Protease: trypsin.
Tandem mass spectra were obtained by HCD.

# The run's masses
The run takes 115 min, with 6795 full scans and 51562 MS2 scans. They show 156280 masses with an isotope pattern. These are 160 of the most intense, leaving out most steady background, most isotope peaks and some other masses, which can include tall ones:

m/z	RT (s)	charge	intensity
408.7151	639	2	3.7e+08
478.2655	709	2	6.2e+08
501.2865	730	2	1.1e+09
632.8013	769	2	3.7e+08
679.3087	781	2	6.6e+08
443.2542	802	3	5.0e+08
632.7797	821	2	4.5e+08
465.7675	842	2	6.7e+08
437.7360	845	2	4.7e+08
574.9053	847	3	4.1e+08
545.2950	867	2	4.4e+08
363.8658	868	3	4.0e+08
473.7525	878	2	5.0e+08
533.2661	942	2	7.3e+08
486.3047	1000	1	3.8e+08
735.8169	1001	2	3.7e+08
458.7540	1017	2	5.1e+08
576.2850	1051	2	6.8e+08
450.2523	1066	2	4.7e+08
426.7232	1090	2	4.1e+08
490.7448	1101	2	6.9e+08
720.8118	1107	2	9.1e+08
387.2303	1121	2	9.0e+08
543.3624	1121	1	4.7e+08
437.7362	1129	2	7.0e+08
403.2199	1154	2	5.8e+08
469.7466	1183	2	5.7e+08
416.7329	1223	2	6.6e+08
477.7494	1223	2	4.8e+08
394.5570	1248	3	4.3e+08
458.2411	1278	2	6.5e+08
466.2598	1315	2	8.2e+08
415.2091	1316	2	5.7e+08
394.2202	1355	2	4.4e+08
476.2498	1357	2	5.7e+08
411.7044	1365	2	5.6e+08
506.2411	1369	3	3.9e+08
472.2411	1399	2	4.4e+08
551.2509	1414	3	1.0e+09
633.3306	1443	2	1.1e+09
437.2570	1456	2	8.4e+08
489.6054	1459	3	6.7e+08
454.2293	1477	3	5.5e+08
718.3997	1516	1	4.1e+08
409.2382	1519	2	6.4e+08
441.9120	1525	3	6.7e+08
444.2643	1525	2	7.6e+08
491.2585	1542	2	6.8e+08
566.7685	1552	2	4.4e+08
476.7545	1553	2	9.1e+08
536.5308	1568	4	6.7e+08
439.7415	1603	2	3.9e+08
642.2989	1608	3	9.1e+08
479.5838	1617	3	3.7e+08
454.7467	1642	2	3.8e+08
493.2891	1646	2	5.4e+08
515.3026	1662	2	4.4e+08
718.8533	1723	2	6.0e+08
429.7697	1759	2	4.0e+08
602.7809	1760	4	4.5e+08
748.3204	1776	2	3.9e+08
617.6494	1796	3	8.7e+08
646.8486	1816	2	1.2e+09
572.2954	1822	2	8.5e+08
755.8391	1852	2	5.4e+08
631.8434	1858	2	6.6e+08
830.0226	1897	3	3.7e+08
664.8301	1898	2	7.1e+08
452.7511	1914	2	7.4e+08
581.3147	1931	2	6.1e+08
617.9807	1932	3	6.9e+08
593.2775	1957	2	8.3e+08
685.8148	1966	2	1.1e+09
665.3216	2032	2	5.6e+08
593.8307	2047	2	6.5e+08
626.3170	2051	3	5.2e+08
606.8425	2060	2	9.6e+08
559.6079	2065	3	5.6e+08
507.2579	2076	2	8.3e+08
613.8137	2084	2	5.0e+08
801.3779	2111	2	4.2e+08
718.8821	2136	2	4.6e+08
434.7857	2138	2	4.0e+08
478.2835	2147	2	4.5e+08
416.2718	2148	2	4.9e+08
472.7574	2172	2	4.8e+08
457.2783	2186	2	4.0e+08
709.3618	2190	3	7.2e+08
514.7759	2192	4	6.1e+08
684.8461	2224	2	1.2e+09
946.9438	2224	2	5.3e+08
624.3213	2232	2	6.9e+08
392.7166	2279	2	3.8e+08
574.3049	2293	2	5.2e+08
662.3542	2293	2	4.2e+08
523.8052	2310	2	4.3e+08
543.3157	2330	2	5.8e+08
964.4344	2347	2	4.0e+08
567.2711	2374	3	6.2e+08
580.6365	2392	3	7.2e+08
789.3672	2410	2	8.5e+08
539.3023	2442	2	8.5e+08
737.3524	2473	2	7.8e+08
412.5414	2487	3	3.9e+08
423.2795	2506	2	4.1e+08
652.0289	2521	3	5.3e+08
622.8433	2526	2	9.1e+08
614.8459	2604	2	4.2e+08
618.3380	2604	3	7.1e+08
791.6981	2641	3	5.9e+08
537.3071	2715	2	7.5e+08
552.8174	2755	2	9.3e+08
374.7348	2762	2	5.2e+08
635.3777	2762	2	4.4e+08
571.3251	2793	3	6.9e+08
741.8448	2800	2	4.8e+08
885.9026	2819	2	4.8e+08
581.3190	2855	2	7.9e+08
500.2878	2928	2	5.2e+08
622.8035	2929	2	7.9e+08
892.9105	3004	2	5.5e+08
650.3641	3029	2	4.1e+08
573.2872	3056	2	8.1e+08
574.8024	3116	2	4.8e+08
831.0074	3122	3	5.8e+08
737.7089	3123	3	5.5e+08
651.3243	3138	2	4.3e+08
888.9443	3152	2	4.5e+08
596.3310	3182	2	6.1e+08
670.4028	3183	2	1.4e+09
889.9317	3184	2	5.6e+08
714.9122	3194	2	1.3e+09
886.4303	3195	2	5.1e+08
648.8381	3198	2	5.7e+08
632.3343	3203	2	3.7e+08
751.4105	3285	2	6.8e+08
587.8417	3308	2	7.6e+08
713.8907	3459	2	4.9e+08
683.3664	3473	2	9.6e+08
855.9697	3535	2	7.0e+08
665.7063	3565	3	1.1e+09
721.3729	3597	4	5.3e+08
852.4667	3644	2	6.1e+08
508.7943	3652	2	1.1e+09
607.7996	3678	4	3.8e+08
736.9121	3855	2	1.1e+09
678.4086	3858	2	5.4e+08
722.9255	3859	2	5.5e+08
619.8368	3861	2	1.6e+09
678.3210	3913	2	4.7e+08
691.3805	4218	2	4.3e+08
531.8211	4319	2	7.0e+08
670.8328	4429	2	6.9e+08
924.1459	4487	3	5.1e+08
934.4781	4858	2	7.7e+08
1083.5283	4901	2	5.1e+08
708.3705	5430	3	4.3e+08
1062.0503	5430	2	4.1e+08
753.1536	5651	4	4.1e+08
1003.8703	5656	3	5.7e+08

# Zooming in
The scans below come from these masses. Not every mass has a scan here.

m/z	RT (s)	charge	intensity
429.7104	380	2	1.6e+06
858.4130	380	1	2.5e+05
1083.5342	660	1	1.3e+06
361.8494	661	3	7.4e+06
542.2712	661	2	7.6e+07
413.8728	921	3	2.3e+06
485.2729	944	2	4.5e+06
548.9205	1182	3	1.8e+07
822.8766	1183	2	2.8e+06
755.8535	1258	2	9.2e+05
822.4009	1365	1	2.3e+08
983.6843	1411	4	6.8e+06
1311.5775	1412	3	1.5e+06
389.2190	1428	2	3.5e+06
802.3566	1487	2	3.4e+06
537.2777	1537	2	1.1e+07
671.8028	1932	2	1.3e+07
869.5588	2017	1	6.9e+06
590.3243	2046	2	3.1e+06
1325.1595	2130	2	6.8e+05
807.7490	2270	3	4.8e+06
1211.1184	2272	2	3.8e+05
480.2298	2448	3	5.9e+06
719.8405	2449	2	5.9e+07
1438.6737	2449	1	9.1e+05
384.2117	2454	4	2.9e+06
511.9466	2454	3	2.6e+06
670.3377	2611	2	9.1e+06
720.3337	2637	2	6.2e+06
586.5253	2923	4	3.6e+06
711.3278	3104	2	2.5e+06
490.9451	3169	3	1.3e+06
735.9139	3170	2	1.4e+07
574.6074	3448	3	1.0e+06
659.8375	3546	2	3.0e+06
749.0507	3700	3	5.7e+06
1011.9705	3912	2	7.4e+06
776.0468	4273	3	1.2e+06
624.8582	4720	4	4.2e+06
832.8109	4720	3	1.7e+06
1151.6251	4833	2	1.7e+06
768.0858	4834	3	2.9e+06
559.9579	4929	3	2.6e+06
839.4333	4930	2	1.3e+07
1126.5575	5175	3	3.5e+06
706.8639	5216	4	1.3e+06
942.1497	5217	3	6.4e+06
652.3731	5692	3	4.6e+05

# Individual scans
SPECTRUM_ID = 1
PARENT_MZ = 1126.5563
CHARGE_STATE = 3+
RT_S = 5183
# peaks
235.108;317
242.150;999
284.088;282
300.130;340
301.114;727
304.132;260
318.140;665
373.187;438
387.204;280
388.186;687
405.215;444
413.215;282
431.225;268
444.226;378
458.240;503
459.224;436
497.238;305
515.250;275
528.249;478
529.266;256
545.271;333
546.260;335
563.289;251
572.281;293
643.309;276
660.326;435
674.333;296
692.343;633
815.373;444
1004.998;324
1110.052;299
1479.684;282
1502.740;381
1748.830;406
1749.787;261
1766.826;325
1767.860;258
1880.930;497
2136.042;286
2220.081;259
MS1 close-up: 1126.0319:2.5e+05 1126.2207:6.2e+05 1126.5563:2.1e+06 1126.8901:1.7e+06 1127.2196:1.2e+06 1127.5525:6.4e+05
Fragment matches: {"y3 +NGQ": 318.14, "y4 +L": 431.23, "y6 +QT": 660.33, "b2 +QI": 242.15, "b3 +Y": 405.22, "b5 +AS": 563.29, "y3-H2O": 300.13, "y3-NH3": 301.11, "y4-H2O": 413.22, "y5-NH3": 515.25, "y6-NH3": 643.31, "b3-H2O": 387.20, "b3-NH3": 388.19, "b4-H2O": 458.24, "b4-NH3": 459.22, "b5-H2O": 545.27, "b5-NH3": 546.26, "b6-H2O": 692.34, "int(YA)": 235.11, "int(FPQ)": 373.19, "int(PQFA)": 444.23, "int(PQFAQ)": 572.28}
Match: QIYASFPQFAQQDGIDEHLTSVLQQTLNGQ at M+1
Certainty: possible, 55%
Competing matches: none found

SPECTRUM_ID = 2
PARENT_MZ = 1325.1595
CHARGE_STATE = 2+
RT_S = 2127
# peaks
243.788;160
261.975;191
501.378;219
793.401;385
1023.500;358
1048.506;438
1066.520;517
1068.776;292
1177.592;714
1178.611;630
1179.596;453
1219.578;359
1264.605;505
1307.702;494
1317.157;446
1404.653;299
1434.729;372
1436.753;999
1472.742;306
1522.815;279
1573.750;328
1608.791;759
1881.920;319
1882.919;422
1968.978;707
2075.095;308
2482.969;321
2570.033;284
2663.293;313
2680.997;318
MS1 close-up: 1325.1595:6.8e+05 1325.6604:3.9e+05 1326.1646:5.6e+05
Fragment matches: {"y11": 1177.59, "y14 +GLS": 1434.73, "y16 +SS": 1608.79, "y19 +SSV": 1881.92, "y20 +S": 1968.98, "b10-H2O": 1023.50, "y19 M+1": 1882.92}
Match: IVTETHSSSVSSGLSPYGQNAASTIR
Certainty: possible, 60%
Competing matches: none found

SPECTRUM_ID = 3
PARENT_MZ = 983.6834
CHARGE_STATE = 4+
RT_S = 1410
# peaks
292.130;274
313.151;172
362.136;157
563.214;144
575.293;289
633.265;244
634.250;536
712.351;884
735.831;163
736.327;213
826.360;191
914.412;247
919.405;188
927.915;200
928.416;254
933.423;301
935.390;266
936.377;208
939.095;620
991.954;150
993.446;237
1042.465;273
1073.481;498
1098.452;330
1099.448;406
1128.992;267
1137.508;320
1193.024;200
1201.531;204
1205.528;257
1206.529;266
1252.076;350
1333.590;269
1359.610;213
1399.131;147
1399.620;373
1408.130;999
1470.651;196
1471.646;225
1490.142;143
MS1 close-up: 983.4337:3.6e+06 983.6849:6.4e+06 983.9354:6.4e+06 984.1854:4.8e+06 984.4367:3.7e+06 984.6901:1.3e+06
Fragment matches: {"y5": 575.29, "y6 +H": 712.35, "y8 +SD": 914.41, "y9 +Q": 1042.47, "y10 +Y": 1205.53, "y11 +Q": 1333.59, "y12 +H": 1470.65, "y12++": 735.83, "y15++ +QQQ": 927.92, "y16++ +Q": 991.95, "y17++ +Y": 1073.48, "y18++ +Q": 1137.51, "y19++ +Q": 1201.53, "y20++ +T": 1252.08, "y22++ +SQ": 1359.61, "y23++ +P": 1408.13, "y23+++": 939.10, "y24+++ +Y": 993.45, "b2 +QY": 292.13, "y15-NH3++": 919.41, "y18-NH3++": 1128.99, "y19-NH3++": 1193.02, "y23-H2O++": 1399.13, "y23-NH3++": 1399.62, "b3-NH3": 362.14, "b5-NH3": 563.21, "b6-H2O": 633.27, "b6-NH3": 634.25, "b9-H2O": 935.39, "b9-NH3": 936.38, "b10-H2O": 1098.45, "b10-NH3": 1099.45, "int(PSQ)": 313.15, "y12++ M+1": 736.33, "y15++ M+1": 928.42, "y10 M+1": 1206.53, "y12 M+1": 1471.65}
Match: QYSSNATSNYPSQTQQYQQQQHQYQSDHSNAQR at M+1
Certainty: confident, 98%
Competing matches: none found

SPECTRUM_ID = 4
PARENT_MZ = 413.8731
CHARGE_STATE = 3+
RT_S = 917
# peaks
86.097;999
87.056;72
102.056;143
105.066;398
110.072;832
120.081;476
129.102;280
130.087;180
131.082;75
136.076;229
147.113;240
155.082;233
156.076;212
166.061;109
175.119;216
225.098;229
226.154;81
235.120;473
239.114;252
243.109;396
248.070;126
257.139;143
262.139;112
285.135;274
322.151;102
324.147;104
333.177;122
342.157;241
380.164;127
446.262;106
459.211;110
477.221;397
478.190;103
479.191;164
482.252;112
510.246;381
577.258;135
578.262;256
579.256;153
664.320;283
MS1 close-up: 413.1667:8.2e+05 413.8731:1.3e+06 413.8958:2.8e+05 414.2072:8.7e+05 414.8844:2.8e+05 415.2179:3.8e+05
Fragment matches: {"y1 +H": 156.08, "y2 +S": 243.11, "y3 +H": 380.16, "y4 +P": 477.22, "y4++": 239.11, "b2 +HF": 285.14, "b3 +G": 342.16, "b5 +PA": 510.25, "b7 +PG": 664.32, "y2-H2O": 225.10, "y4-H2O": 459.21, "b3-H2O": 324.15, "a2": 257.14, "a5": 482.25, "int(GP)": 155.08, "int(PH)": 235.12, "int(PHS)": 322.15, "immonium H": 110.07, "immonium F": 120.08}
Match: HFGPAPGVPHSH
Certainty: confident, 99%
Competing matches: none found

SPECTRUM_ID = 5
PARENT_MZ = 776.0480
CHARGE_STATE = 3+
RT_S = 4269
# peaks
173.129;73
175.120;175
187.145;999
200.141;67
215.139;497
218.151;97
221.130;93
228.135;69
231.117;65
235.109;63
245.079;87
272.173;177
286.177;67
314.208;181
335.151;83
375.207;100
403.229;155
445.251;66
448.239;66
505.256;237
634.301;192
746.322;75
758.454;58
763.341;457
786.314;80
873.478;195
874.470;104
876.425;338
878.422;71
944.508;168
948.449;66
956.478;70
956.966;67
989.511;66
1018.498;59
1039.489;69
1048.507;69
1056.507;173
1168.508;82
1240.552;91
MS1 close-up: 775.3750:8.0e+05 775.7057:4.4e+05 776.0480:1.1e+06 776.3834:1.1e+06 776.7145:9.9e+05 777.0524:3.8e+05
Fragment matches: {"y1 +R": 175.12, "y2 +C(cam)": 335.15, "y3 +L": 448.24, "y4 +G": 505.26, "y5 +E": 634.30, "y6 +E": 763.34, "y7 +I": 876.43, "y8 +L": 989.51, "b2 +TI": 215.14, "b3 +V": 314.21, "b4 +M": 445.25, "y6-NH3": 746.32, "a2": 187.15, "int(VM)": 231.12, "int(ED)": 245.08}
Match: TIVMIDTTEDESLIEEGLC(cam)R at M+2
Certainty: probable, 90%
Competing matches: none found

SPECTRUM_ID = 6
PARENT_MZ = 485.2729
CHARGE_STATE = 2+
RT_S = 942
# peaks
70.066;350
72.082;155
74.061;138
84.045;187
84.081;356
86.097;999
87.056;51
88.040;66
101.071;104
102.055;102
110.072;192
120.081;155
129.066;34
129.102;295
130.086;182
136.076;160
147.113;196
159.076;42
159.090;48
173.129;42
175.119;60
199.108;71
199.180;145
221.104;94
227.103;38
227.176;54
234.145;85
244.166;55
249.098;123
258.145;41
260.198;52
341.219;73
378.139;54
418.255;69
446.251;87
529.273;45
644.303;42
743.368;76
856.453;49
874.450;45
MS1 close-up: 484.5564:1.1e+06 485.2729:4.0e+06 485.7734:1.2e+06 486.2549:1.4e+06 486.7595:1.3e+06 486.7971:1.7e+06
Fragment matches: {"y1 +K": 147.11, "y2 +S": 234.15, "y5 +THG": 529.27, "y6 +D": 644.30, "y7 +V": 743.37, "y8 +L": 856.45, "b2 +IL": 227.18, "y1-H2O": 129.10, "y1-NH3": 130.09, "a2": 199.18, "immonium V": 72.08, "immonium T": 74.06, "immonium K-NH3": 84.08, "immonium L/I": 86.10, "immonium D": 88.04, "immonium H": 110.07}
Match: ILVDTHGSK
Certainty: confident, 99%
Competing matches: none found

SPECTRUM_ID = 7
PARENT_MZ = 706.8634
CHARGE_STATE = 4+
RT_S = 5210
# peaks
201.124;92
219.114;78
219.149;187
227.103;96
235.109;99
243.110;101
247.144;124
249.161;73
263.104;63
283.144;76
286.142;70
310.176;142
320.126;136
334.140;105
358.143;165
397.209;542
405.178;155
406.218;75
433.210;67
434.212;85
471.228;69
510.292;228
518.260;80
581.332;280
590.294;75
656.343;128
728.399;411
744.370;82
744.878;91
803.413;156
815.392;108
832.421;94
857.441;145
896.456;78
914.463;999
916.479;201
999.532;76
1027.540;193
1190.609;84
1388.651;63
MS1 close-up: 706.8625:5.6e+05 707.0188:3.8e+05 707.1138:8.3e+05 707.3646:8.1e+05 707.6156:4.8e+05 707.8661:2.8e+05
Fragment matches: {"y2 +YK": 310.18, "y3 +S": 397.21, "y4 +I": 510.29, "y5 +A": 581.33, "y6 +F": 728.40, "y7 +E": 857.44, "y8 +G": 914.46, "y9 +L": 1027.54, "y10 +Y": 1190.61, "b2 +VF": 247.14, "b5 +NQT": 590.29, "b7 +EI": 832.42, "y8-H2O": 896.46, "b7-NH3": 815.39, "a2": 219.15, "int(IS)": 201.12, "int(FA)": 219.11, "int(PE)": 227.10, "int(NQ)": 243.11, "int(GEF)": 334.14, "int(PEM)": 358.14, "int(GEFA)": 405.18, "int(PEMI)": 471.23}
Match: VFNQTEIKPEMIGFYLGEFAISYK
Certainty: confident, 99%
Competing matches: none found

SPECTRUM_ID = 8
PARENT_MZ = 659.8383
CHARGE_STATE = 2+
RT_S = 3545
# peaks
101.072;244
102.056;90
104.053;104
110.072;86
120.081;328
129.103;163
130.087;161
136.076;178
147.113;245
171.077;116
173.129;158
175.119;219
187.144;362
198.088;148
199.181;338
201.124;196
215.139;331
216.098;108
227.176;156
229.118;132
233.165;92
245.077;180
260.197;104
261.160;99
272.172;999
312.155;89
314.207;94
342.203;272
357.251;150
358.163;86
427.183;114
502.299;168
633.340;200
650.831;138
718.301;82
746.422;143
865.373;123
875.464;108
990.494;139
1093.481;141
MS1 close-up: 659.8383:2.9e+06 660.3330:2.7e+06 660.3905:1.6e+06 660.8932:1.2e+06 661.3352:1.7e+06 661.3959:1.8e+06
Fragment matches: {"y1 +K": 147.11, "y2 +L": 260.20, "y4 +NQ": 502.30, "y5 +M": 633.34, "y6 +L": 746.42, "y7 +E": 875.46, "y8 +D": 990.49, "b2 +QS": 216.10, "y1-H2O": 129.10, "y1-NH3": 130.09, "b2-H2O": 198.09, "b3-NH3": 312.16, "b4-NH3": 427.18, "a1": 101.07, "precursor-H2O++": 650.83, "int(LDE)": 358.16, "immonium E": 102.06, "immonium M": 104.05}
Match: QSLDELMNQLK
Certainty: confident, 99%
Competing matches: none found

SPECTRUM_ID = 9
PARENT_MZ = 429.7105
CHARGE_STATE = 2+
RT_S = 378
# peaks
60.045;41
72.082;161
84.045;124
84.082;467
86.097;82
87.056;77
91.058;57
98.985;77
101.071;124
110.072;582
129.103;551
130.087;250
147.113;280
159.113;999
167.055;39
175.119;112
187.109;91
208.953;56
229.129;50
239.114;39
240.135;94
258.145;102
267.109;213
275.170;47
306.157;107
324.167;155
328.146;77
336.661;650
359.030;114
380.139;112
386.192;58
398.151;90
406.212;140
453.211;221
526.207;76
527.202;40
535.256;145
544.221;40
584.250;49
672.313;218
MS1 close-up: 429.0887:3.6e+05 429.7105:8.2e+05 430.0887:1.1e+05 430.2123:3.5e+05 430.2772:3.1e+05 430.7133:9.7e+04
Fragment matches: {"y1 +K": 147.11, "y2 +Q": 275.17, "y3 +M": 406.21, "y4 +E": 535.26, "y5 +H": 672.31, "y5++": 336.66, "y6++ +V": 386.19, "b2 +SV": 187.11, "b3 +H": 324.17, "b4 +E": 453.21, "b5 +M": 584.25, "y1-H2O": 129.10, "y1-NH3": 130.09, "y2-NH3": 258.15, "y5-NH3++": 328.15, "b3-H2O": 306.16, "a1": 60.05, "a2": 159.11, "int(HE-CO)": 239.11, "int(HE)": 267.11, "int(HEM-H2O)": 380.14, "int(HEM)": 398.15, "int(HEMQ)": 526.21, "immonium V": 72.08, "immonium E-H2O": 84.05, "immonium K-NH3": 84.08, "immonium Q": 101.07, "immonium H": 110.07}
Match: SVHEMQK
Certainty: confident, 99%
Competing matches: none found

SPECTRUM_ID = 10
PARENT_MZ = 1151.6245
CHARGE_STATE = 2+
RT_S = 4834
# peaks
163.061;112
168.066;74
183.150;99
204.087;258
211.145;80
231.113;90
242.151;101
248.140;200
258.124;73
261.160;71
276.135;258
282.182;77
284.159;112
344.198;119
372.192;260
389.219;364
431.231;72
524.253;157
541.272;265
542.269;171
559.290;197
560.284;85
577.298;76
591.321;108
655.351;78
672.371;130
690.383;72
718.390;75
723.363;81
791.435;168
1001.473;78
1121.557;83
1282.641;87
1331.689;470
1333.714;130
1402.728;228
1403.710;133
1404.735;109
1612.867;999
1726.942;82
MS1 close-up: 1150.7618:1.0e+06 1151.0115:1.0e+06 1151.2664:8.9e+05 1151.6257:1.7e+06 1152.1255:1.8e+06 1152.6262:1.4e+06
Fragment matches: {"y5": 591.32, "y7 +SI": 791.44, "y10 +SQD": 1121.56, "y12 +PL": 1331.69, "y13 +A": 1402.73, "y15 +PI": 1612.87, "b2 +QF": 276.14, "b3 +I": 389.22, "b5 +ST": 577.30, "b6 +L": 690.38, "b2-H2O": 258.12, "b3-NH3": 372.19, "b5-H2O": 559.29, "b6-H2O": 672.37, "a2": 248.14, "int(LP-CO)": 183.15, "int(LP)": 211.15, "int(FI)": 261.16, "int(PIA)": 282.18}
Match: QFISTLPIAPLSQDSIMELAK
Certainty: probable, 90%
Competing matches: none found

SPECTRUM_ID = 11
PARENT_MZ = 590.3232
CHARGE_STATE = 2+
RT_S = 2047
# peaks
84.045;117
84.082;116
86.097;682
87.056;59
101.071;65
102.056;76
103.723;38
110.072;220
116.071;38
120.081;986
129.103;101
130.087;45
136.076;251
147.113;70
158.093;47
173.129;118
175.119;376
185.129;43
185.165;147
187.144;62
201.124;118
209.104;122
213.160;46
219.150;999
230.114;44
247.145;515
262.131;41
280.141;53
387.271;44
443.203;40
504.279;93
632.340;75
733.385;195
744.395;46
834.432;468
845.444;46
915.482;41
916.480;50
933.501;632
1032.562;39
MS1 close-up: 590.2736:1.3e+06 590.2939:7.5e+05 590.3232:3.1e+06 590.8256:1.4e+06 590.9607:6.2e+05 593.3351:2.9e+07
Fragment matches: {"y1 +R": 175.12, "y4 +TLD": 504.28, "y5 +Q": 632.34, "y6 +T": 733.39, "y7 +T": 834.43, "y8 +V": 933.50, "y9 +V": 1032.56, "b2 +FV": 247.15, "y1-NH3": 158.09, "y8-NH3": 916.48, "a2": 219.15, "int(VT-CO)": 173.13, "int(VT)": 201.12, "int(TQ)": 230.11, "immonium Q-NH3": 84.05, "immonium L/I": 86.10, "immonium Q": 101.07, "immonium F": 120.08}
Match: FVVTTQTLDR
Certainty: confident, 99%
Competing matches: none found

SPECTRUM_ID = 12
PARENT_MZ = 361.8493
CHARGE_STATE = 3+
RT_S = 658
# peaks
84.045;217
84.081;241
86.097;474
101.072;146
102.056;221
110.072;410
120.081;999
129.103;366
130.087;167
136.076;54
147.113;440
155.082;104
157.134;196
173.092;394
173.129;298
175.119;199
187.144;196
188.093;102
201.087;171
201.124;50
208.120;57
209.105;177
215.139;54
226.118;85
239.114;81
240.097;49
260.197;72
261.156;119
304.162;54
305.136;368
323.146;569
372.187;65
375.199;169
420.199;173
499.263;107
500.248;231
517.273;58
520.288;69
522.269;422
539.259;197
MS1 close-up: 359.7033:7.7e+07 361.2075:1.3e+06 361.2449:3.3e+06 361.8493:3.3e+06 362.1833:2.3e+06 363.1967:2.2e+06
Fragment matches: {"y1 +K": 147.11, "y2 +N": 261.16, "y4 +QQ": 517.27, "b2 +HA": 209.11, "b3 +N": 323.15, "b4 +P": 420.20, "y1-H2O": 129.10, "y1-NH3": 130.09, "y3-NH3": 372.19, "y4-H2O": 499.26, "y4-NH3": 500.25, "b3-H2O": 305.14, "immonium Q-NH3": 84.05, "immonium K-NH3": 84.08, "immonium Q": 101.07, "immonium H": 110.07, "immonium F": 120.08}
Match: HANPFQQNK
Certainty: confident, 99%
Competing matches: none found

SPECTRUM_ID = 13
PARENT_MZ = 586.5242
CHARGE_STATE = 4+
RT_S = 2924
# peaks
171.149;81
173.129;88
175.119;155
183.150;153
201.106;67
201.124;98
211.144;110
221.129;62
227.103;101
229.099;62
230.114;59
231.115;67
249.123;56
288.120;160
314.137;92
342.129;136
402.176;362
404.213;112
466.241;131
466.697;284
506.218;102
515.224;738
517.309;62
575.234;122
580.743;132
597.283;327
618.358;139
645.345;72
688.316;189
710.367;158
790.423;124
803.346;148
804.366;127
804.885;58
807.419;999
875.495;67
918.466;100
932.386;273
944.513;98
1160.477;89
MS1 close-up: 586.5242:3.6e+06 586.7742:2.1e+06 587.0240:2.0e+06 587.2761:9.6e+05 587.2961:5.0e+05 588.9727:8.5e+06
Fragment matches: {"y1 +R": 175.12, "y3 +YQ": 466.24, "y4 +M": 597.28, "y5 +L": 710.37, "y6 +P": 807.42, "y6++": 404.21, "b5": 575.23, "b5++": 288.12, "b6 +L": 688.32, "b7 +D": 803.35, "b7++": 402.18, "b8 +E": 932.39, "b8++": 466.70, "b9++ +P": 515.22, "b10 +M": 1160.48, "b10++": 580.74, "b3-H2O": 314.14, "b9-H2O++": 506.22, "int(PL-CO)": 183.15, "int(PM-CO)": 201.11, "int(PL)": 211.14, "int(FT-CO)": 221.13, "int(EP)": 227.10, "int(PM)": 229.10, "int(TQ)": 230.11, "int(FT-H2O)": 231.12, "int(FT)": 249.12, "int(DEP)": 342.13}
Match: HGHNELDEPMFTQPLMYQR
Certainty: confident, 99%
Competing matches: none found

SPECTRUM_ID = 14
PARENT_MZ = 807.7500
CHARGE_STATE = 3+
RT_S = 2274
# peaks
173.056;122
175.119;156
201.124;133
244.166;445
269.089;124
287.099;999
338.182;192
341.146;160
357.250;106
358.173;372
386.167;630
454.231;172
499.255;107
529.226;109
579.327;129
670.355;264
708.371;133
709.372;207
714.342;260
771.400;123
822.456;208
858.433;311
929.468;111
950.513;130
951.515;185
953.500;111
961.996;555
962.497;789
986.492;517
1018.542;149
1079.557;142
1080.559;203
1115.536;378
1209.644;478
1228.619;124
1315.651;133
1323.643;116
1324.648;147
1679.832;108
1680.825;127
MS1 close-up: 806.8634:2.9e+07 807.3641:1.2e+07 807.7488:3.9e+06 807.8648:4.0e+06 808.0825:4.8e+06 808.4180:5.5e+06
Fragment matches: {"y2 +PK": 244.17, "y3 +L": 357.25, "y11": 1209.64, "y18++": 962.00, "y19++ +I": 1018.54, "b2 +DG": 173.06, "b3 +N": 287.10, "b4 +V": 386.17, "b5 +I": 499.26, "b3-H2O": 269.09, "a4": 358.17, "int(PTNSE)": 529.23, "y18++ M+1": 962.50}
Match: DGNVIPTNSEGKPIDENGQVLPK
Certainty: probable, 90%
Competing matches: none found
Probable co-eluting peptide: LSVSLEGASTPETAPR/2 at m/z 807.92, with y1 175.12, b2 201.12, y6 670.36, y7 771.40, y8 858.43, y9 929.47, y10 986.49, y11 1115.54, y12 1228.62, y13 1315.65

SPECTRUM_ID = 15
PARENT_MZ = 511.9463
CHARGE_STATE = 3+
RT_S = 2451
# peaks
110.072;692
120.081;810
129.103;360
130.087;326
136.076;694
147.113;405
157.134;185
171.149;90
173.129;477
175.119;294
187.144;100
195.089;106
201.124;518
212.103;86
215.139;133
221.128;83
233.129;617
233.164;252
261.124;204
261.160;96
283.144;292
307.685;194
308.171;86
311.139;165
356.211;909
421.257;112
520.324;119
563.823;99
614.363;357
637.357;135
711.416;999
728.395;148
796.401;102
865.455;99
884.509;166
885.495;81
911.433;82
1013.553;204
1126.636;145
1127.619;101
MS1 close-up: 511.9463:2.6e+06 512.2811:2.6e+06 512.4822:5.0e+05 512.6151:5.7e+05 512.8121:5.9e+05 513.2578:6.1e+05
Fragment matches: {"y1 +K": 147.11, "y7": 884.51, "y8 +E": 1013.55, "y9 +L": 1126.64, "y9++": 563.82, "y10++ +F": 637.36, "b2 +PY": 261.12, "y1-H2O": 129.10, "y1-NH3": 130.09, "a2": 233.13, "int(FL-CO)": 233.16, "int(FL)": 261.16, "int(YF-CO)": 283.14, "int(YF)": 311.14, "immonium H": 110.07, "immonium F": 120.08, "immonium Y": 136.08}
Match: PYFLEAYRPLHK
Certainty: probable, 90%
Competing matches: none found

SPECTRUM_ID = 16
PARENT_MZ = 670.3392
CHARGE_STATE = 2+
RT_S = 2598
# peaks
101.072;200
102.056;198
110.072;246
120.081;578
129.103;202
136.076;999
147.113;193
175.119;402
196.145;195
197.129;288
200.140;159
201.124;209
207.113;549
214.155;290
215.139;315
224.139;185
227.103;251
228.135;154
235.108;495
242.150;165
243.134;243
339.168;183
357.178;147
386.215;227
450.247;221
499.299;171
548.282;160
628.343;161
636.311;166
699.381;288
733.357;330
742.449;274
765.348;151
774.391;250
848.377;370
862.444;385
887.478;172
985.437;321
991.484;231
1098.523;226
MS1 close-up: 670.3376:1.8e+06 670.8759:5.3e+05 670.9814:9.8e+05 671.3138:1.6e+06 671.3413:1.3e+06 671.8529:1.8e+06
Fragment matches: {"y1 +R": 175.12, "y3 +FQ": 450.25, "y5 +AD": 636.31, "y6 +E": 765.35, "y8 +GY": 985.44, "y9 +I": 1098.52, "b2 +QL": 242.15, "b2-H2O": 224.14, "a1": 101.07, "a2": 214.16, "immonium E": 102.06, "immonium F": 120.08, "immonium Y": 136.08}
Match: QLIGYEADFQR
Certainty: probable, 95%
Competing matches: none found
Probable co-eluting peptide: AYLEYAELPNR/2 at m/z 669.84, with b2 235.11, y3 386.22, y4 499.30, y5 628.34, y6 699.38, y7 862.44, y8 991.48

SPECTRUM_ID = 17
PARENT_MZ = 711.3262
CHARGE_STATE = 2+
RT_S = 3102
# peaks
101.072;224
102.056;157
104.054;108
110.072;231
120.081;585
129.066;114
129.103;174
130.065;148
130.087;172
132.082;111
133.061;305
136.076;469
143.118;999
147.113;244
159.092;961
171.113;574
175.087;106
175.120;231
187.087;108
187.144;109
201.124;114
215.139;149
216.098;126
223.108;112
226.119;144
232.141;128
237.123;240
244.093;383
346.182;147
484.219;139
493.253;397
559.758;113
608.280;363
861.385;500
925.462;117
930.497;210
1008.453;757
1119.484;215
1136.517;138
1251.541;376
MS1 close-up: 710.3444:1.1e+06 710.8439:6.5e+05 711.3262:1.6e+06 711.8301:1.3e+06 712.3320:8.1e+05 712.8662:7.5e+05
Fragment matches: {"y1 +R": 175.12, "y2 +G": 232.14, "y3 +N": 346.18, "y4 +F": 493.25, "y5 +D": 608.28, "y8 +N(-nh3)GV": 861.39, "y9 +F": 1008.45, "y10 +Q": 1136.52, "y11 +D": 1251.54, "b2 +AV": 171.11, "y10-NH3": 1119.48, "y10-H2O++": 559.76, "a2": 143.12, "int(DQ-CO)": 216.10, "int(DQ)": 244.09, "immonium Q": 101.07, "immonium F": 120.08}
Match: AVDQFN(-nh3)GVDFNGR
Certainty: likely, 70%
Competing matches: none found

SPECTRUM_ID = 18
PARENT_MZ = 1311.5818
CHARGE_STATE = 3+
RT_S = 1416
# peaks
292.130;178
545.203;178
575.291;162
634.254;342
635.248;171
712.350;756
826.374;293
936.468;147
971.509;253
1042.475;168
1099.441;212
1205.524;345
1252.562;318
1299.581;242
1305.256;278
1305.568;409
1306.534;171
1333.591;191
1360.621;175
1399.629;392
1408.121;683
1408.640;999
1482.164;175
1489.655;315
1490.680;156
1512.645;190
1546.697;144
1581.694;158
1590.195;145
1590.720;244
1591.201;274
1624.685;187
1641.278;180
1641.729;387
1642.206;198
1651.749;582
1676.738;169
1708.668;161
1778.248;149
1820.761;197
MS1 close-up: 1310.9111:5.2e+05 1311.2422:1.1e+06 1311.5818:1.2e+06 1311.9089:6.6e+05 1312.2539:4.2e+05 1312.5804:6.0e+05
Fragment matches: {"y5": 575.29, "y6 +H": 712.35, "y9 +QSD": 1042.48, "y10 +Y": 1205.52, "y11 +Q": 1333.59, "y23++": 1408.12, "y24++ +Y": 1489.66, "y25++ +N": 1546.70, "y26++ +S": 1590.20, "b2 +QY": 292.13, "b22++": 1299.58, "y13-NH3": 1581.69, "y23-NH3++": 1399.63, "b6-NH3": 634.25, "b10-NH3": 1099.44, "b14-NH3": 1512.65, "precursor-NH3+++": 1305.26}
Match: QYSSNATSNYPSQTQQYQQQQHQYQSDHSNAQR at M+2
Certainty: likely, 80%
Competing matches: none found

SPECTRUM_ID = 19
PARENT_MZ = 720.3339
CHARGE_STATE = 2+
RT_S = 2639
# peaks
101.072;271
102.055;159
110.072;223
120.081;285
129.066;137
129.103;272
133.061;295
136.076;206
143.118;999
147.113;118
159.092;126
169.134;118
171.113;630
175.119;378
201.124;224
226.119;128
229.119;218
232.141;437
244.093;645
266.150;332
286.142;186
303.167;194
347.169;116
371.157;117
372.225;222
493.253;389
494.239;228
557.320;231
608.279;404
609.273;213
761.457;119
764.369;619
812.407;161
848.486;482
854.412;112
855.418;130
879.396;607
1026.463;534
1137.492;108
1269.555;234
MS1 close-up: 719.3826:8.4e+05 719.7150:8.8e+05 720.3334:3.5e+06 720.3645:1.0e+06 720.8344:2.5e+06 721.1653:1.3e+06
Fragment matches: {"y1 +R": 175.12, "y2 +G": 232.14, "y4 +FN": 493.25, "y5 +D": 608.28, "y7 +GV": 764.37, "y8 +N(deam)": 879.40, "y9 +F": 1026.46, "y11 +DQ": 1269.56, "b2 +AV": 171.11, "b3 +D": 286.14, "y10-NH3": 1137.49, "a2": 143.12, "int(DQ)": 244.09, "immonium Q": 101.07, "immonium F": 120.08}
Match: AVDQFN(deam)GVDFNGR
Certainty: confident, 98%
Competing matches: none found

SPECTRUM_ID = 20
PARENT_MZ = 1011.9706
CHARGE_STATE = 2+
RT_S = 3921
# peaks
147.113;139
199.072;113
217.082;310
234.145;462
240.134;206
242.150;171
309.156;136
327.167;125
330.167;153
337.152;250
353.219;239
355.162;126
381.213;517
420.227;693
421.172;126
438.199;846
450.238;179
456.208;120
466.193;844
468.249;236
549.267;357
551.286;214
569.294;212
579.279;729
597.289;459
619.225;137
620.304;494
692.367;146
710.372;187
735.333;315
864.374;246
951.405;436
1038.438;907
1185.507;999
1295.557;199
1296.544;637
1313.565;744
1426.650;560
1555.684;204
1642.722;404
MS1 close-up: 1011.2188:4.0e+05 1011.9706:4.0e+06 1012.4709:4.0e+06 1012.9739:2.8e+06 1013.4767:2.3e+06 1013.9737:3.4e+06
Fragment matches: {"y1 +K": 147.11, "y2 +S": 234.15, "y3 +W": 420.23, "y4 +E": 549.27, "y5 +A": 620.30, "y6 +D": 735.33, "y7 +E": 864.37, "y8 +S": 951.41, "y9 +S": 1038.44, "y10 +F": 1185.51, "y11 +Q": 1313.57, "y12 +I": 1426.65, "y13 +E": 1555.68, "y14 +S": 1642.72, "b4": 381.21, "b5 +S": 468.25, "b6 +E": 597.29, "b7 +I": 710.37, "y11-H2O": 1295.56, "y11-NH3": 1296.54, "b5-H2O": 450.24, "b6-H2O": 579.28, "b7-H2O": 692.37, "a3": 240.13, "a4": 353.22, "a6": 569.29, "int(SE-H2O)": 199.07, "int(SE)": 217.08, "int(IQ)": 242.15, "int(ISE)": 330.17}
Match: N(-nh3)GLISEIQFSSEDAEWSK
Certainty: likely, 70%
Competing matches: none found

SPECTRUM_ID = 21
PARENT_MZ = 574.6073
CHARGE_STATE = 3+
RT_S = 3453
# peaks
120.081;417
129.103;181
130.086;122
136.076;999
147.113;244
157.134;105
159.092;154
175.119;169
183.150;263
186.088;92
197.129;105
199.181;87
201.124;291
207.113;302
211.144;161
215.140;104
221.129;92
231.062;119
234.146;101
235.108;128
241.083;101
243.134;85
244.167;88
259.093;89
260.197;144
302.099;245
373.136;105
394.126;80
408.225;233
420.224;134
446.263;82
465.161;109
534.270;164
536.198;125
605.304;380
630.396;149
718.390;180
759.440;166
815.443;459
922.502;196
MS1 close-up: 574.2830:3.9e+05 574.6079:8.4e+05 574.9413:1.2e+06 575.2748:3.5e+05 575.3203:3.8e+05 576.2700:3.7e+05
Fragment matches: {"y1 +K": 147.11, "y2 +S": 234.15, "y3 +W": 420.22, "y4 +N": 534.27, "y5 +A": 605.30, "y6 +L": 718.39, "y7 +P": 815.44, "y7++": 408.23, "b2 +AY": 235.11, "b4 +DD": 465.16, "b5 +A": 536.20, "y1-H2O": 129.10, "y1-NH3": 130.09, "a2": 207.11, "int(PL-CO)": 183.15, "int(AN)": 186.09, "int(PL)": 211.14, "int(IE-CO)": 215.14, "int(DD)": 231.06, "int(EE-H2O)": 241.08, "int(IE)": 243.13, "int(EE)": 259.09, "int(DDA)": 302.10, "int(YDD)": 394.13, "immonium Y": 136.08, "immonium W": 159.09}
Match: AYDDAIEEPLANWSK
Certainty: confident, 99%
Competing matches: none found

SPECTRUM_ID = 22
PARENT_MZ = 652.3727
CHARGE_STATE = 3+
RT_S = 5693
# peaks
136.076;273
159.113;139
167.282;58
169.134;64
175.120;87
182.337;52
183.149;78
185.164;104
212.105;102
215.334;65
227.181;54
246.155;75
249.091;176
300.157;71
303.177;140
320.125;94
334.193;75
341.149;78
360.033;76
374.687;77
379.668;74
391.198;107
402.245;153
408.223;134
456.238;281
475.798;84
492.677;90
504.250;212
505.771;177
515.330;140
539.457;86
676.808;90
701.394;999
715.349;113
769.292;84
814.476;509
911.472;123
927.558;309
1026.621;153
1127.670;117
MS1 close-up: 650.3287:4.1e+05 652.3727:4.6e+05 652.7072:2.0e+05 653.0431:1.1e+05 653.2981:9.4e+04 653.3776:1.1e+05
Fragment matches: {"y1 +R": 175.12, "y2 +A": 246.16, "y3 +G": 303.18, "y4 +V": 402.25, "y5 +L": 515.33, "y7 +GE": 701.39, "y8 +L": 814.48, "y9 +L": 927.56, "y10 +V": 1026.62, "y11 +T": 1127.67, "b2 +M(ox)T": 249.09, "b3 +A": 320.13, "b5 +LA": 504.25, "b7 +PN": 715.35, "b9-H2O": 911.47, "int(PN)": 212.11, "int(LGE)": 300.16}
Match: M(ox)TALAPNLTVLLGELVGAR
Certainty: confident, 99%
Competing matches: none found

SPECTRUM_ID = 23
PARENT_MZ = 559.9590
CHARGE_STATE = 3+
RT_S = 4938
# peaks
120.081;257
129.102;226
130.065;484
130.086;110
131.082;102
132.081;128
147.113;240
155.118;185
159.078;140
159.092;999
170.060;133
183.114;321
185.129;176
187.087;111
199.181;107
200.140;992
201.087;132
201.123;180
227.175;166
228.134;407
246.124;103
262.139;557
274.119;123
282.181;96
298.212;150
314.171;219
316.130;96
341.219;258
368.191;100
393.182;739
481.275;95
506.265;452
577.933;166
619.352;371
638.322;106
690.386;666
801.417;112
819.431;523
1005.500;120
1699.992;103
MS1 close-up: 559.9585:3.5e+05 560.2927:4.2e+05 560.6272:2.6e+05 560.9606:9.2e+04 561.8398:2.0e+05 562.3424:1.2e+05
Fragment matches: {"y1 +K": 147.11, "y2 +D": 262.14, "y3 +M": 393.18, "y4 +L": 506.27, "y5 +L": 619.35, "y6 +A": 690.39, "y7 +E": 819.43, "y8 +W": 1005.50, "b2 +NL": 228.13, "b3 +L": 341.22, "y1-H2O": 129.10, "y1-NH3": 130.09, "y7-H2O": 801.42, "b5-H2O": 481.28, "a2": 200.14, "int(SA-CO)": 131.08, "int(SA)": 159.08, "int(LS-H2O)": 183.11, "int(AL)": 185.13, "int(LL-CO)": 199.18, "int(EA)": 201.09, "int(LS)": 201.12, "int(LL)": 227.18, "int(SW-CO)": 246.12, "int(SW)": 274.12, "int(ALL)": 298.21, "int(EAL)": 314.17, "int(WE)": 316.13, "immonium W": 159.09}
Match: NLLSASSWEALLMDK
Certainty: confident, 99%
Competing matches: none found

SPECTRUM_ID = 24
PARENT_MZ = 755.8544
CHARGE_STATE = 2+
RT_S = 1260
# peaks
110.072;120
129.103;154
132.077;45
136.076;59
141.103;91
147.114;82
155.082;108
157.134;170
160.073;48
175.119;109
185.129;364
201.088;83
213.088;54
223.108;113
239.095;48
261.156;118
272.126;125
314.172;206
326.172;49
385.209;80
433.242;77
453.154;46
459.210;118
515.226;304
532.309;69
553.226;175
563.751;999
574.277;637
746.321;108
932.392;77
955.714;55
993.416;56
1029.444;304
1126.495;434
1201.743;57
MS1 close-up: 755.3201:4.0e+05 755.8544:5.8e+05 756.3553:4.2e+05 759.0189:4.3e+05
Fragment matches: {"y1 +R": 175.12, "y5": 574.28, "y7 +GD": 746.32, "y9 +GE": 932.39, "y10 +P": 1029.44, "y10++": 515.23, "y11 +P": 1126.50, "y11++": 563.75, "b2 +LA": 185.13, "b3 +E": 314.17, "b4 +A": 385.21, "y4-H2O": 459.21, "a2": 157.13, "int(PG)": 155.08, "int(AE)": 201.09, "int(DP)": 213.09, "int(AEA)": 272.13, "int(PPGEGD)": 553.23}
Match: LAEAPPGEGDPC(cam)AAR
Certainty: confident, 99%
Competing matches: none found

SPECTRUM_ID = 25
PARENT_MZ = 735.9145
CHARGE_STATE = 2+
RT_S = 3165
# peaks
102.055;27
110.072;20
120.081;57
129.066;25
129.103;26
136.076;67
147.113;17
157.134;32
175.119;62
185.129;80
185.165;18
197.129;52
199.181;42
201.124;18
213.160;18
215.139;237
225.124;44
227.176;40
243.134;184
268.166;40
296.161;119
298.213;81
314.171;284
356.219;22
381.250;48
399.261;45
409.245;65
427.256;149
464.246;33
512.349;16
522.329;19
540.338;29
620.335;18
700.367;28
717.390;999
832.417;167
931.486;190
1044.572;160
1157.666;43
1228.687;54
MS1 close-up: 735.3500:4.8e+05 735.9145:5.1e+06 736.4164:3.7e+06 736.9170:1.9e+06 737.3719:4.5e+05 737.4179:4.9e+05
Fragment matches: {"y1 +R": 175.12, "y4 +TST": 464.25, "y6 +GV": 620.34, "y7 +P": 717.39, "y8 +D": 832.42, "y9 +V": 931.49, "y10 +L": 1044.57, "y12 +AL": 1228.69, "b2 +EI": 243.13, "b3 +A": 314.17, "b4 +L": 427.26, "b5 +L": 540.34, "y7-NH3": 700.37, "b2-H2O": 225.12, "b3-H2O": 296.16, "b4-H2O": 409.25, "b5-H2O": 522.33, "a1": 102.06, "a2": 215.14, "a4": 399.26, "int(IA-CO)": 157.13, "int(IA)": 185.13, "int(LV-CO)": 185.17, "int(LL-CO)": 199.18, "int(VT)": 201.12, "int(LV)": 213.16, "int(LL)": 227.18, "int(IAL)": 298.21}
Match: EIALLVDPGVTSTR
Certainty: confident, 99%
Competing matches: none found

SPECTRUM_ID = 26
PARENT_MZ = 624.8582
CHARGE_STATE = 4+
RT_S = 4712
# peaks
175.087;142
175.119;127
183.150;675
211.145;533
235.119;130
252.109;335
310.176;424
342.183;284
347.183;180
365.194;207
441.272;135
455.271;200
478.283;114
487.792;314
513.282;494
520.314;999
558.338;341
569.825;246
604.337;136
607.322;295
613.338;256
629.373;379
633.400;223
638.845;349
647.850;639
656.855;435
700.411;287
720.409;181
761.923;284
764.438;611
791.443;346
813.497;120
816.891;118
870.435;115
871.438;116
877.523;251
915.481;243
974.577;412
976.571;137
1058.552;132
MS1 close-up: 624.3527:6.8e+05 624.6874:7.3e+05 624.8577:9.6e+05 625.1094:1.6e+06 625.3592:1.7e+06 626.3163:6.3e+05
Fragment matches: {"y2 +YK": 310.18, "y4 +PI": 520.31, "y5 +L": 633.40, "y6 +M": 764.44, "y7 +I": 877.52, "y8 +P": 974.58, "y8++": 487.79, "b2 +HN": 252.11, "b3 +L": 365.19, "b4 +L": 478.28, "b5 +E": 607.32, "b6 +I": 720.41, "b7 +A": 791.44, "b9++ +PH": 513.28, "b10++ +L": 569.83, "b11++ +S": 613.34, "b12++ +S": 656.86, "b14++ +PL": 761.92, "b3-H2O": 347.18, "b11-H2O++": 604.34, "b12-H2O++": 647.85, "int(PH)": 235.12, "int(PIM)": 342.18, "int(LPIM)": 455.27}
Match: HNLLEIAPHLSSPLPIMLPIYK
Certainty: confident, 99%
Competing matches: none found
Probable co-eluting peptide: IPSFGIDGTVALAAGLNVR/3 at m/z 624.35, with y1 175.12, b2 211.15, y5 558.34, y6 629.37, y7 700.41, y8 813.50, b11 1058.55

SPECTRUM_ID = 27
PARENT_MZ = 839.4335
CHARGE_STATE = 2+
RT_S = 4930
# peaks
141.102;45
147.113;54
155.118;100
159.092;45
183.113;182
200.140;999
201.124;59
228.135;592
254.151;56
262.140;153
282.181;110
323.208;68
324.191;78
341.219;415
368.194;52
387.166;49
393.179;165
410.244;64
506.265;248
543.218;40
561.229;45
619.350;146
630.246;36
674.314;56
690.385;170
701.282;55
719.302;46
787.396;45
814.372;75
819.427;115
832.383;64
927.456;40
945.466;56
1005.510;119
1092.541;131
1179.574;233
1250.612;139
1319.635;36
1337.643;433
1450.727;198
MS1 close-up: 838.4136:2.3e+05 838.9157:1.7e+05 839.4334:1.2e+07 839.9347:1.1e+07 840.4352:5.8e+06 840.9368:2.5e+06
The same neutral mass as scan 23, at another charge and at about the same time. The peaks in common include scan 23's y1, y2, y3, y4, y5, y6, y7 and y8.
Fragment matches: {"y1 +K": 147.11, "y2 +D": 262.14, "y3 +M": 393.18, "y4 +L": 506.27, "y5 +L": 619.35, "y6 +A": 690.39, "y7 +E": 819.43, "y8 +W": 1005.51, "y9 +S": 1092.54, "y10 +S": 1179.57, "y11 +A": 1250.61, "y12 +S": 1337.64, "y13 +L": 1450.73, "b2 +NL": 228.14, "b3 +L": 341.22, "y12-H2O": 1319.64, "b3-H2O": 323.21, "b3-NH3": 324.19, "b4-H2O": 410.24, "a2": 200.14, "int(LS-H2O)": 183.11, "int(LS)": 201.12, "int(WEA)": 387.17, "immonium W": 159.09}
Match: NLLSASSWEALLMDK
Certainty: confident, 99%
Competing matches: none found

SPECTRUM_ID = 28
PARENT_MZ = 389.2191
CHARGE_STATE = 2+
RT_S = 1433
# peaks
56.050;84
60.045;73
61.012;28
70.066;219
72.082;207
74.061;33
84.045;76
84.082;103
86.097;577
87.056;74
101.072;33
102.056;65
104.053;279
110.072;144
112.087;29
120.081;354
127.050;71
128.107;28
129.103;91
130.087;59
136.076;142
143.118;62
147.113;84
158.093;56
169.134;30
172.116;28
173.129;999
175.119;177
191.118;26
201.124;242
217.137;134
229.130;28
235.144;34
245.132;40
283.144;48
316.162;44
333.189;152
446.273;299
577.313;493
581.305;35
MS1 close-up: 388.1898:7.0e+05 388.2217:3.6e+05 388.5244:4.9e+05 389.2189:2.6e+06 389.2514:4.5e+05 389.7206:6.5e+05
Fragment matches: {"y1 +R": 175.12, "y3 +SA": 333.19, "y4 +L": 446.27, "y5 +M": 577.31, "b2 +SL": 201.12, "y1-NH3": 158.09, "y2-NH3": 229.13, "y3-NH3": 316.16, "a1": 60.05, "a2": 173.13, "int(LM-CO)": 217.14, "int(LM)": 245.13, "immonium L/I": 86.10, "immonium M": 104.05, "immonium R-NH3": 112.09}
Match: SLMLSAR
Certainty: confident, 98%
Competing matches: none found

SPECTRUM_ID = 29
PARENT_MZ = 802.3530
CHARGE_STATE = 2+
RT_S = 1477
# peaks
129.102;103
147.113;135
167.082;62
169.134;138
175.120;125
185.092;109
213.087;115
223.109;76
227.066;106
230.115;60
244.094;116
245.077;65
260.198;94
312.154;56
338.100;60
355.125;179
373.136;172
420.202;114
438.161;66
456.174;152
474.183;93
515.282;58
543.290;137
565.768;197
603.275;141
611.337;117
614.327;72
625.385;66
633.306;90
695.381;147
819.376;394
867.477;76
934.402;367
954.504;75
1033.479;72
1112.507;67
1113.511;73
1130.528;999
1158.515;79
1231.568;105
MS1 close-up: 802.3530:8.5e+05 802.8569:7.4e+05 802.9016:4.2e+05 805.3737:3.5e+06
Fragment matches: {"y1 +R": 175.12, "y3 +NM": 420.20, "y5 +NV": 633.31, "y7 +GE": 819.38, "y8 +D": 934.40, "y9 +V": 1033.48, "y10 +P": 1130.53, "y10++": 565.77, "y11 +T": 1231.57, "b2 +ED": 245.08, "b3 +Q": 373.14, "b4 +T": 474.18, "y10-H2O": 1112.51, "y10-NH3": 1113.51, "b2-H2O": 227.07, "b3-H2O": 355.13, "b4-H2O": 456.17, "int(QT)": 230.12, "int(DQ)": 244.09, "int(PVD)": 312.15}
Match: EDQTPVDGENVNMR
Certainty: confident, 99%
Competing matches: none found

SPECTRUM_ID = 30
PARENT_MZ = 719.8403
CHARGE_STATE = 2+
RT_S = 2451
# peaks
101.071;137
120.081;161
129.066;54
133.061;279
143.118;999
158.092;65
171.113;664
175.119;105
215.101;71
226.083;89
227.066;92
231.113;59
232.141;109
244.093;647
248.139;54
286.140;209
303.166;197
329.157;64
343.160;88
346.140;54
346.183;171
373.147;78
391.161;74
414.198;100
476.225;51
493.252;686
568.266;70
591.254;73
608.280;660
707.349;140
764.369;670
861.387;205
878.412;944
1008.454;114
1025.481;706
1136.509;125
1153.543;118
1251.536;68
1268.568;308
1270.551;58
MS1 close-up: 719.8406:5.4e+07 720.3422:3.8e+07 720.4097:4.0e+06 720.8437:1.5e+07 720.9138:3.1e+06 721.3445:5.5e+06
Relative to scan 19, the neutral mass is about 0.99 Da lighter. Shared peaks include scan 19's b2, b3, y1, y2, y4, y5 and y7. Moved by the same mass: scan 19's y8 to 878.41, y9 to 1025.48, y11 to 1268.57.
Fragment matches: {"y1 +R": 175.12, "y2 +G": 232.14, "y3 +N": 346.18, "y4 +F": 493.25, "y5 +D": 608.28, "y6 +V": 707.35, "y7 +G": 764.37, "y8 +N": 878.41, "y9 +F": 1025.48, "y10 +Q": 1153.54, "y11 +D": 1268.57, "b2 +AV": 171.11, "b3 +D": 286.14, "b4 +Q": 414.20, "y1-NH3": 158.09, "y3-NH3": 329.16, "y4-NH3": 476.23, "y5-NH3": 591.25, "y8-NH3": 861.39, "y9-NH3": 1008.45, "y10-NH3": 1136.51, "y10-H2O++": 568.27, "y11-NH3": 1251.54, "a2": 143.12, "int(VD)": 215.10, "int(DQ)": 244.09, "int(VDQ)": 343.16, "int(DQF)": 391.16, "immonium Q": 101.07, "immonium F": 120.08}
Match: AVDQFNGVDFNGR
Certainty: confident, 99%
Competing matches: none found

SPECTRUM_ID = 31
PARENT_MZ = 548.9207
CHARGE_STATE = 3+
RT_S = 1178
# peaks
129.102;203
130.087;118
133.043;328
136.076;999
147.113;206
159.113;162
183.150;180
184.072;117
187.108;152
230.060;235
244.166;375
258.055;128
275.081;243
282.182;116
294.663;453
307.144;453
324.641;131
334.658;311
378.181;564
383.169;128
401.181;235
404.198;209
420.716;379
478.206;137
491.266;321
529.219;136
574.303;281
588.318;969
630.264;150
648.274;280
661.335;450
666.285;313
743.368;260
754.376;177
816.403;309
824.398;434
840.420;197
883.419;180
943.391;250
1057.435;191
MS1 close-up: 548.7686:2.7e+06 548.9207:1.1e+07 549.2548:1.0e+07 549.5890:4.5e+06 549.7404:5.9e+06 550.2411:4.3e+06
Fragment matches: {"y1 +K": 147.11, "y2 +C(cam)": 307.14, "y3 +A": 378.18, "y4 +L": 491.27, "y5 +P": 588.32, "y5++": 294.66, "y8 +GGN": 816.40, "b5": 478.21, "b7 +ST": 666.29, "b10 +YGG": 943.39, "b11 +N": 1057.44, "b11++": 529.22, "y1-H2O": 129.10, "y1-NH3": 130.09, "b7-H2O": 648.27, "b7-H2O++": 324.64, "int(PLA)": 282.18, "int(HGST)": 383.17, "immonium C(cam)": 133.04, "immonium Y": 136.08}
Match: PGEHGSTYGGNPLAC(cam)K
Certainty: confident, 99%
Competing matches: none found

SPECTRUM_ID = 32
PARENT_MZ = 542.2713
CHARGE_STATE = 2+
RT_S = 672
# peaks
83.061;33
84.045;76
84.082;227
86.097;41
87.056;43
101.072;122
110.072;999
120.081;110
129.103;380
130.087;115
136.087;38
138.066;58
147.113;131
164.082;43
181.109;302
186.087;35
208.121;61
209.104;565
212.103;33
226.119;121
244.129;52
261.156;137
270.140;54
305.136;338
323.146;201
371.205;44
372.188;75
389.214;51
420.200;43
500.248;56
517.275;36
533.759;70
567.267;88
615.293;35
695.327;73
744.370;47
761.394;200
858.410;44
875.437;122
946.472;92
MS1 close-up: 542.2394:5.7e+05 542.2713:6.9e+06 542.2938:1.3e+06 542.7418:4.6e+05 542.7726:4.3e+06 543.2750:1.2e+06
The same neutral mass as scan 12, in a different charge state and at about the same time. Shared peaks include scan 12's b2, b3, b4, y1, y2 and y4.
Fragment matches: {"y1 +K": 147.11, "y2 +N": 261.16, "y3 +Q": 389.21, "y4 +Q": 517.28, "y6 +PF": 761.39, "y7 +N": 875.44, "y8 +A": 946.47, "b2 +HA": 209.10, "b3 +N": 323.15, "b4 +P": 420.20, "b5 +F": 567.27, "b6 +Q": 695.33, "y1-H2O": 129.10, "y1-NH3": 130.09, "y2-NH3": 244.13, "y3-H2O": 371.21, "y3-NH3": 372.19, "y4-NH3": 500.25, "y6-NH3": 744.37, "y7-NH3": 858.41, "b3-H2O": 305.14, "a2": 181.11, "precursor-NH3++": 533.76, "int(AN)": 186.09, "int(NP)": 212.10, "int(PFQQN)": 615.29, "immonium Q-NH3": 84.05, "immonium K-NH3": 84.08, "immonium N": 87.06, "immonium Q": 101.07, "immonium H": 110.07, "immonium F": 120.08}
Match: HANPFQQNK
Certainty: confident, 99%
Competing matches: none found

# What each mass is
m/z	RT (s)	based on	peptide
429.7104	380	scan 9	SVHEMQK
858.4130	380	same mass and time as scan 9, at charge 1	SVHEMQK
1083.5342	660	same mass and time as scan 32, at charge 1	HANPFQQNK
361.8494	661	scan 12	HANPFQQNK
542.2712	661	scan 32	HANPFQQNK
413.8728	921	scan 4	HFGPAPGVPHSH
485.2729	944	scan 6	ILVDTHGSK
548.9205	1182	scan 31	PGEHGSTYGGNPLAC(cam)K
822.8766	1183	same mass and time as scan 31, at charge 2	PGEHGSTYGGNPLAC(cam)K
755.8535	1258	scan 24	LAEAPPGEGDPC(cam)AAR
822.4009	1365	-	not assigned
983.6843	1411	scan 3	QYSSNATSNYPSQTQQYQQQQHQYQSDHSNAQR at M+1
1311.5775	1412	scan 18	QYSSNATSNYPSQTQQYQQQQHQYQSDHSNAQR at M+2 (uncertain)
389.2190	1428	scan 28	SLMLSAR
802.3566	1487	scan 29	EDQTPVDGENVNMR
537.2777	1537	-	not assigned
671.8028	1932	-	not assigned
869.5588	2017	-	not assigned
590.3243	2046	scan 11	FVVTTQTLDR
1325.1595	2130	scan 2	IVTETHSSSVSSGLSPYGQNAASTIR (uncertain)
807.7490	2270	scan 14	DGNVIPTNSEGKPIDENGQVLPK
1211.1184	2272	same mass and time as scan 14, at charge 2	DGNVIPTNSEGKPIDENGQVLPK
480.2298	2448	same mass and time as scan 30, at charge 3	AVDQFNGVDFNGR
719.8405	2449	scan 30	AVDQFNGVDFNGR
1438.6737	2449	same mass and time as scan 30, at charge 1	AVDQFNGVDFNGR
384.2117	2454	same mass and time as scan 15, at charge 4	PYFLEAYRPLHK
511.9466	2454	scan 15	PYFLEAYRPLHK
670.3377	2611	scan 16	QLIGYEADFQR
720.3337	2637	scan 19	AVDQFN(deam)GVDFNGR
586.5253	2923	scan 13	HGHNELDEPMFTQPLMYQR
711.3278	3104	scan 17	AVDQFN(-nh3)GVDFNGR (uncertain)
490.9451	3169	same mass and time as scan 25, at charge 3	EIALLVDPGVTSTR
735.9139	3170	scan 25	EIALLVDPGVTSTR
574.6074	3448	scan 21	AYDDAIEEPLANWSK
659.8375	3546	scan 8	QSLDELMNQLK
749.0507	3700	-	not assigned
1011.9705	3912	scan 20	N(-nh3)GLISEIQFSSEDAEWSK (uncertain)
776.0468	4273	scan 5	TIVMIDTTEDESLIEEGLC(cam)R at M+2
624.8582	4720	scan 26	HNLLEIAPHLSSPLPIMLPIYK
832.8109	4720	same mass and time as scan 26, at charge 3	HNLLEIAPHLSSPLPIMLPIYK
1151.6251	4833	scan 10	QFISTLPIAPLSQDSIMELAK
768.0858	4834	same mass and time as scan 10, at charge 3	QFISTLPIAPLSQDSIMELAK
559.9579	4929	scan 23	NLLSASSWEALLMDK
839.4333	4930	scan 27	NLLSASSWEALLMDK
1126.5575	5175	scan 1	QIYASFPQFAQQDGIDEHLTSVLQQTLNGQ at M+1 (uncertain)
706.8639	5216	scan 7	VFNQTEIKPEMIGFYLGEFAISYK
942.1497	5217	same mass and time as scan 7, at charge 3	VFNQTEIKPEMIGFYLGEFAISYK
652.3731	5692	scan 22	M(ox)TALAPNLTVLLGELVGAR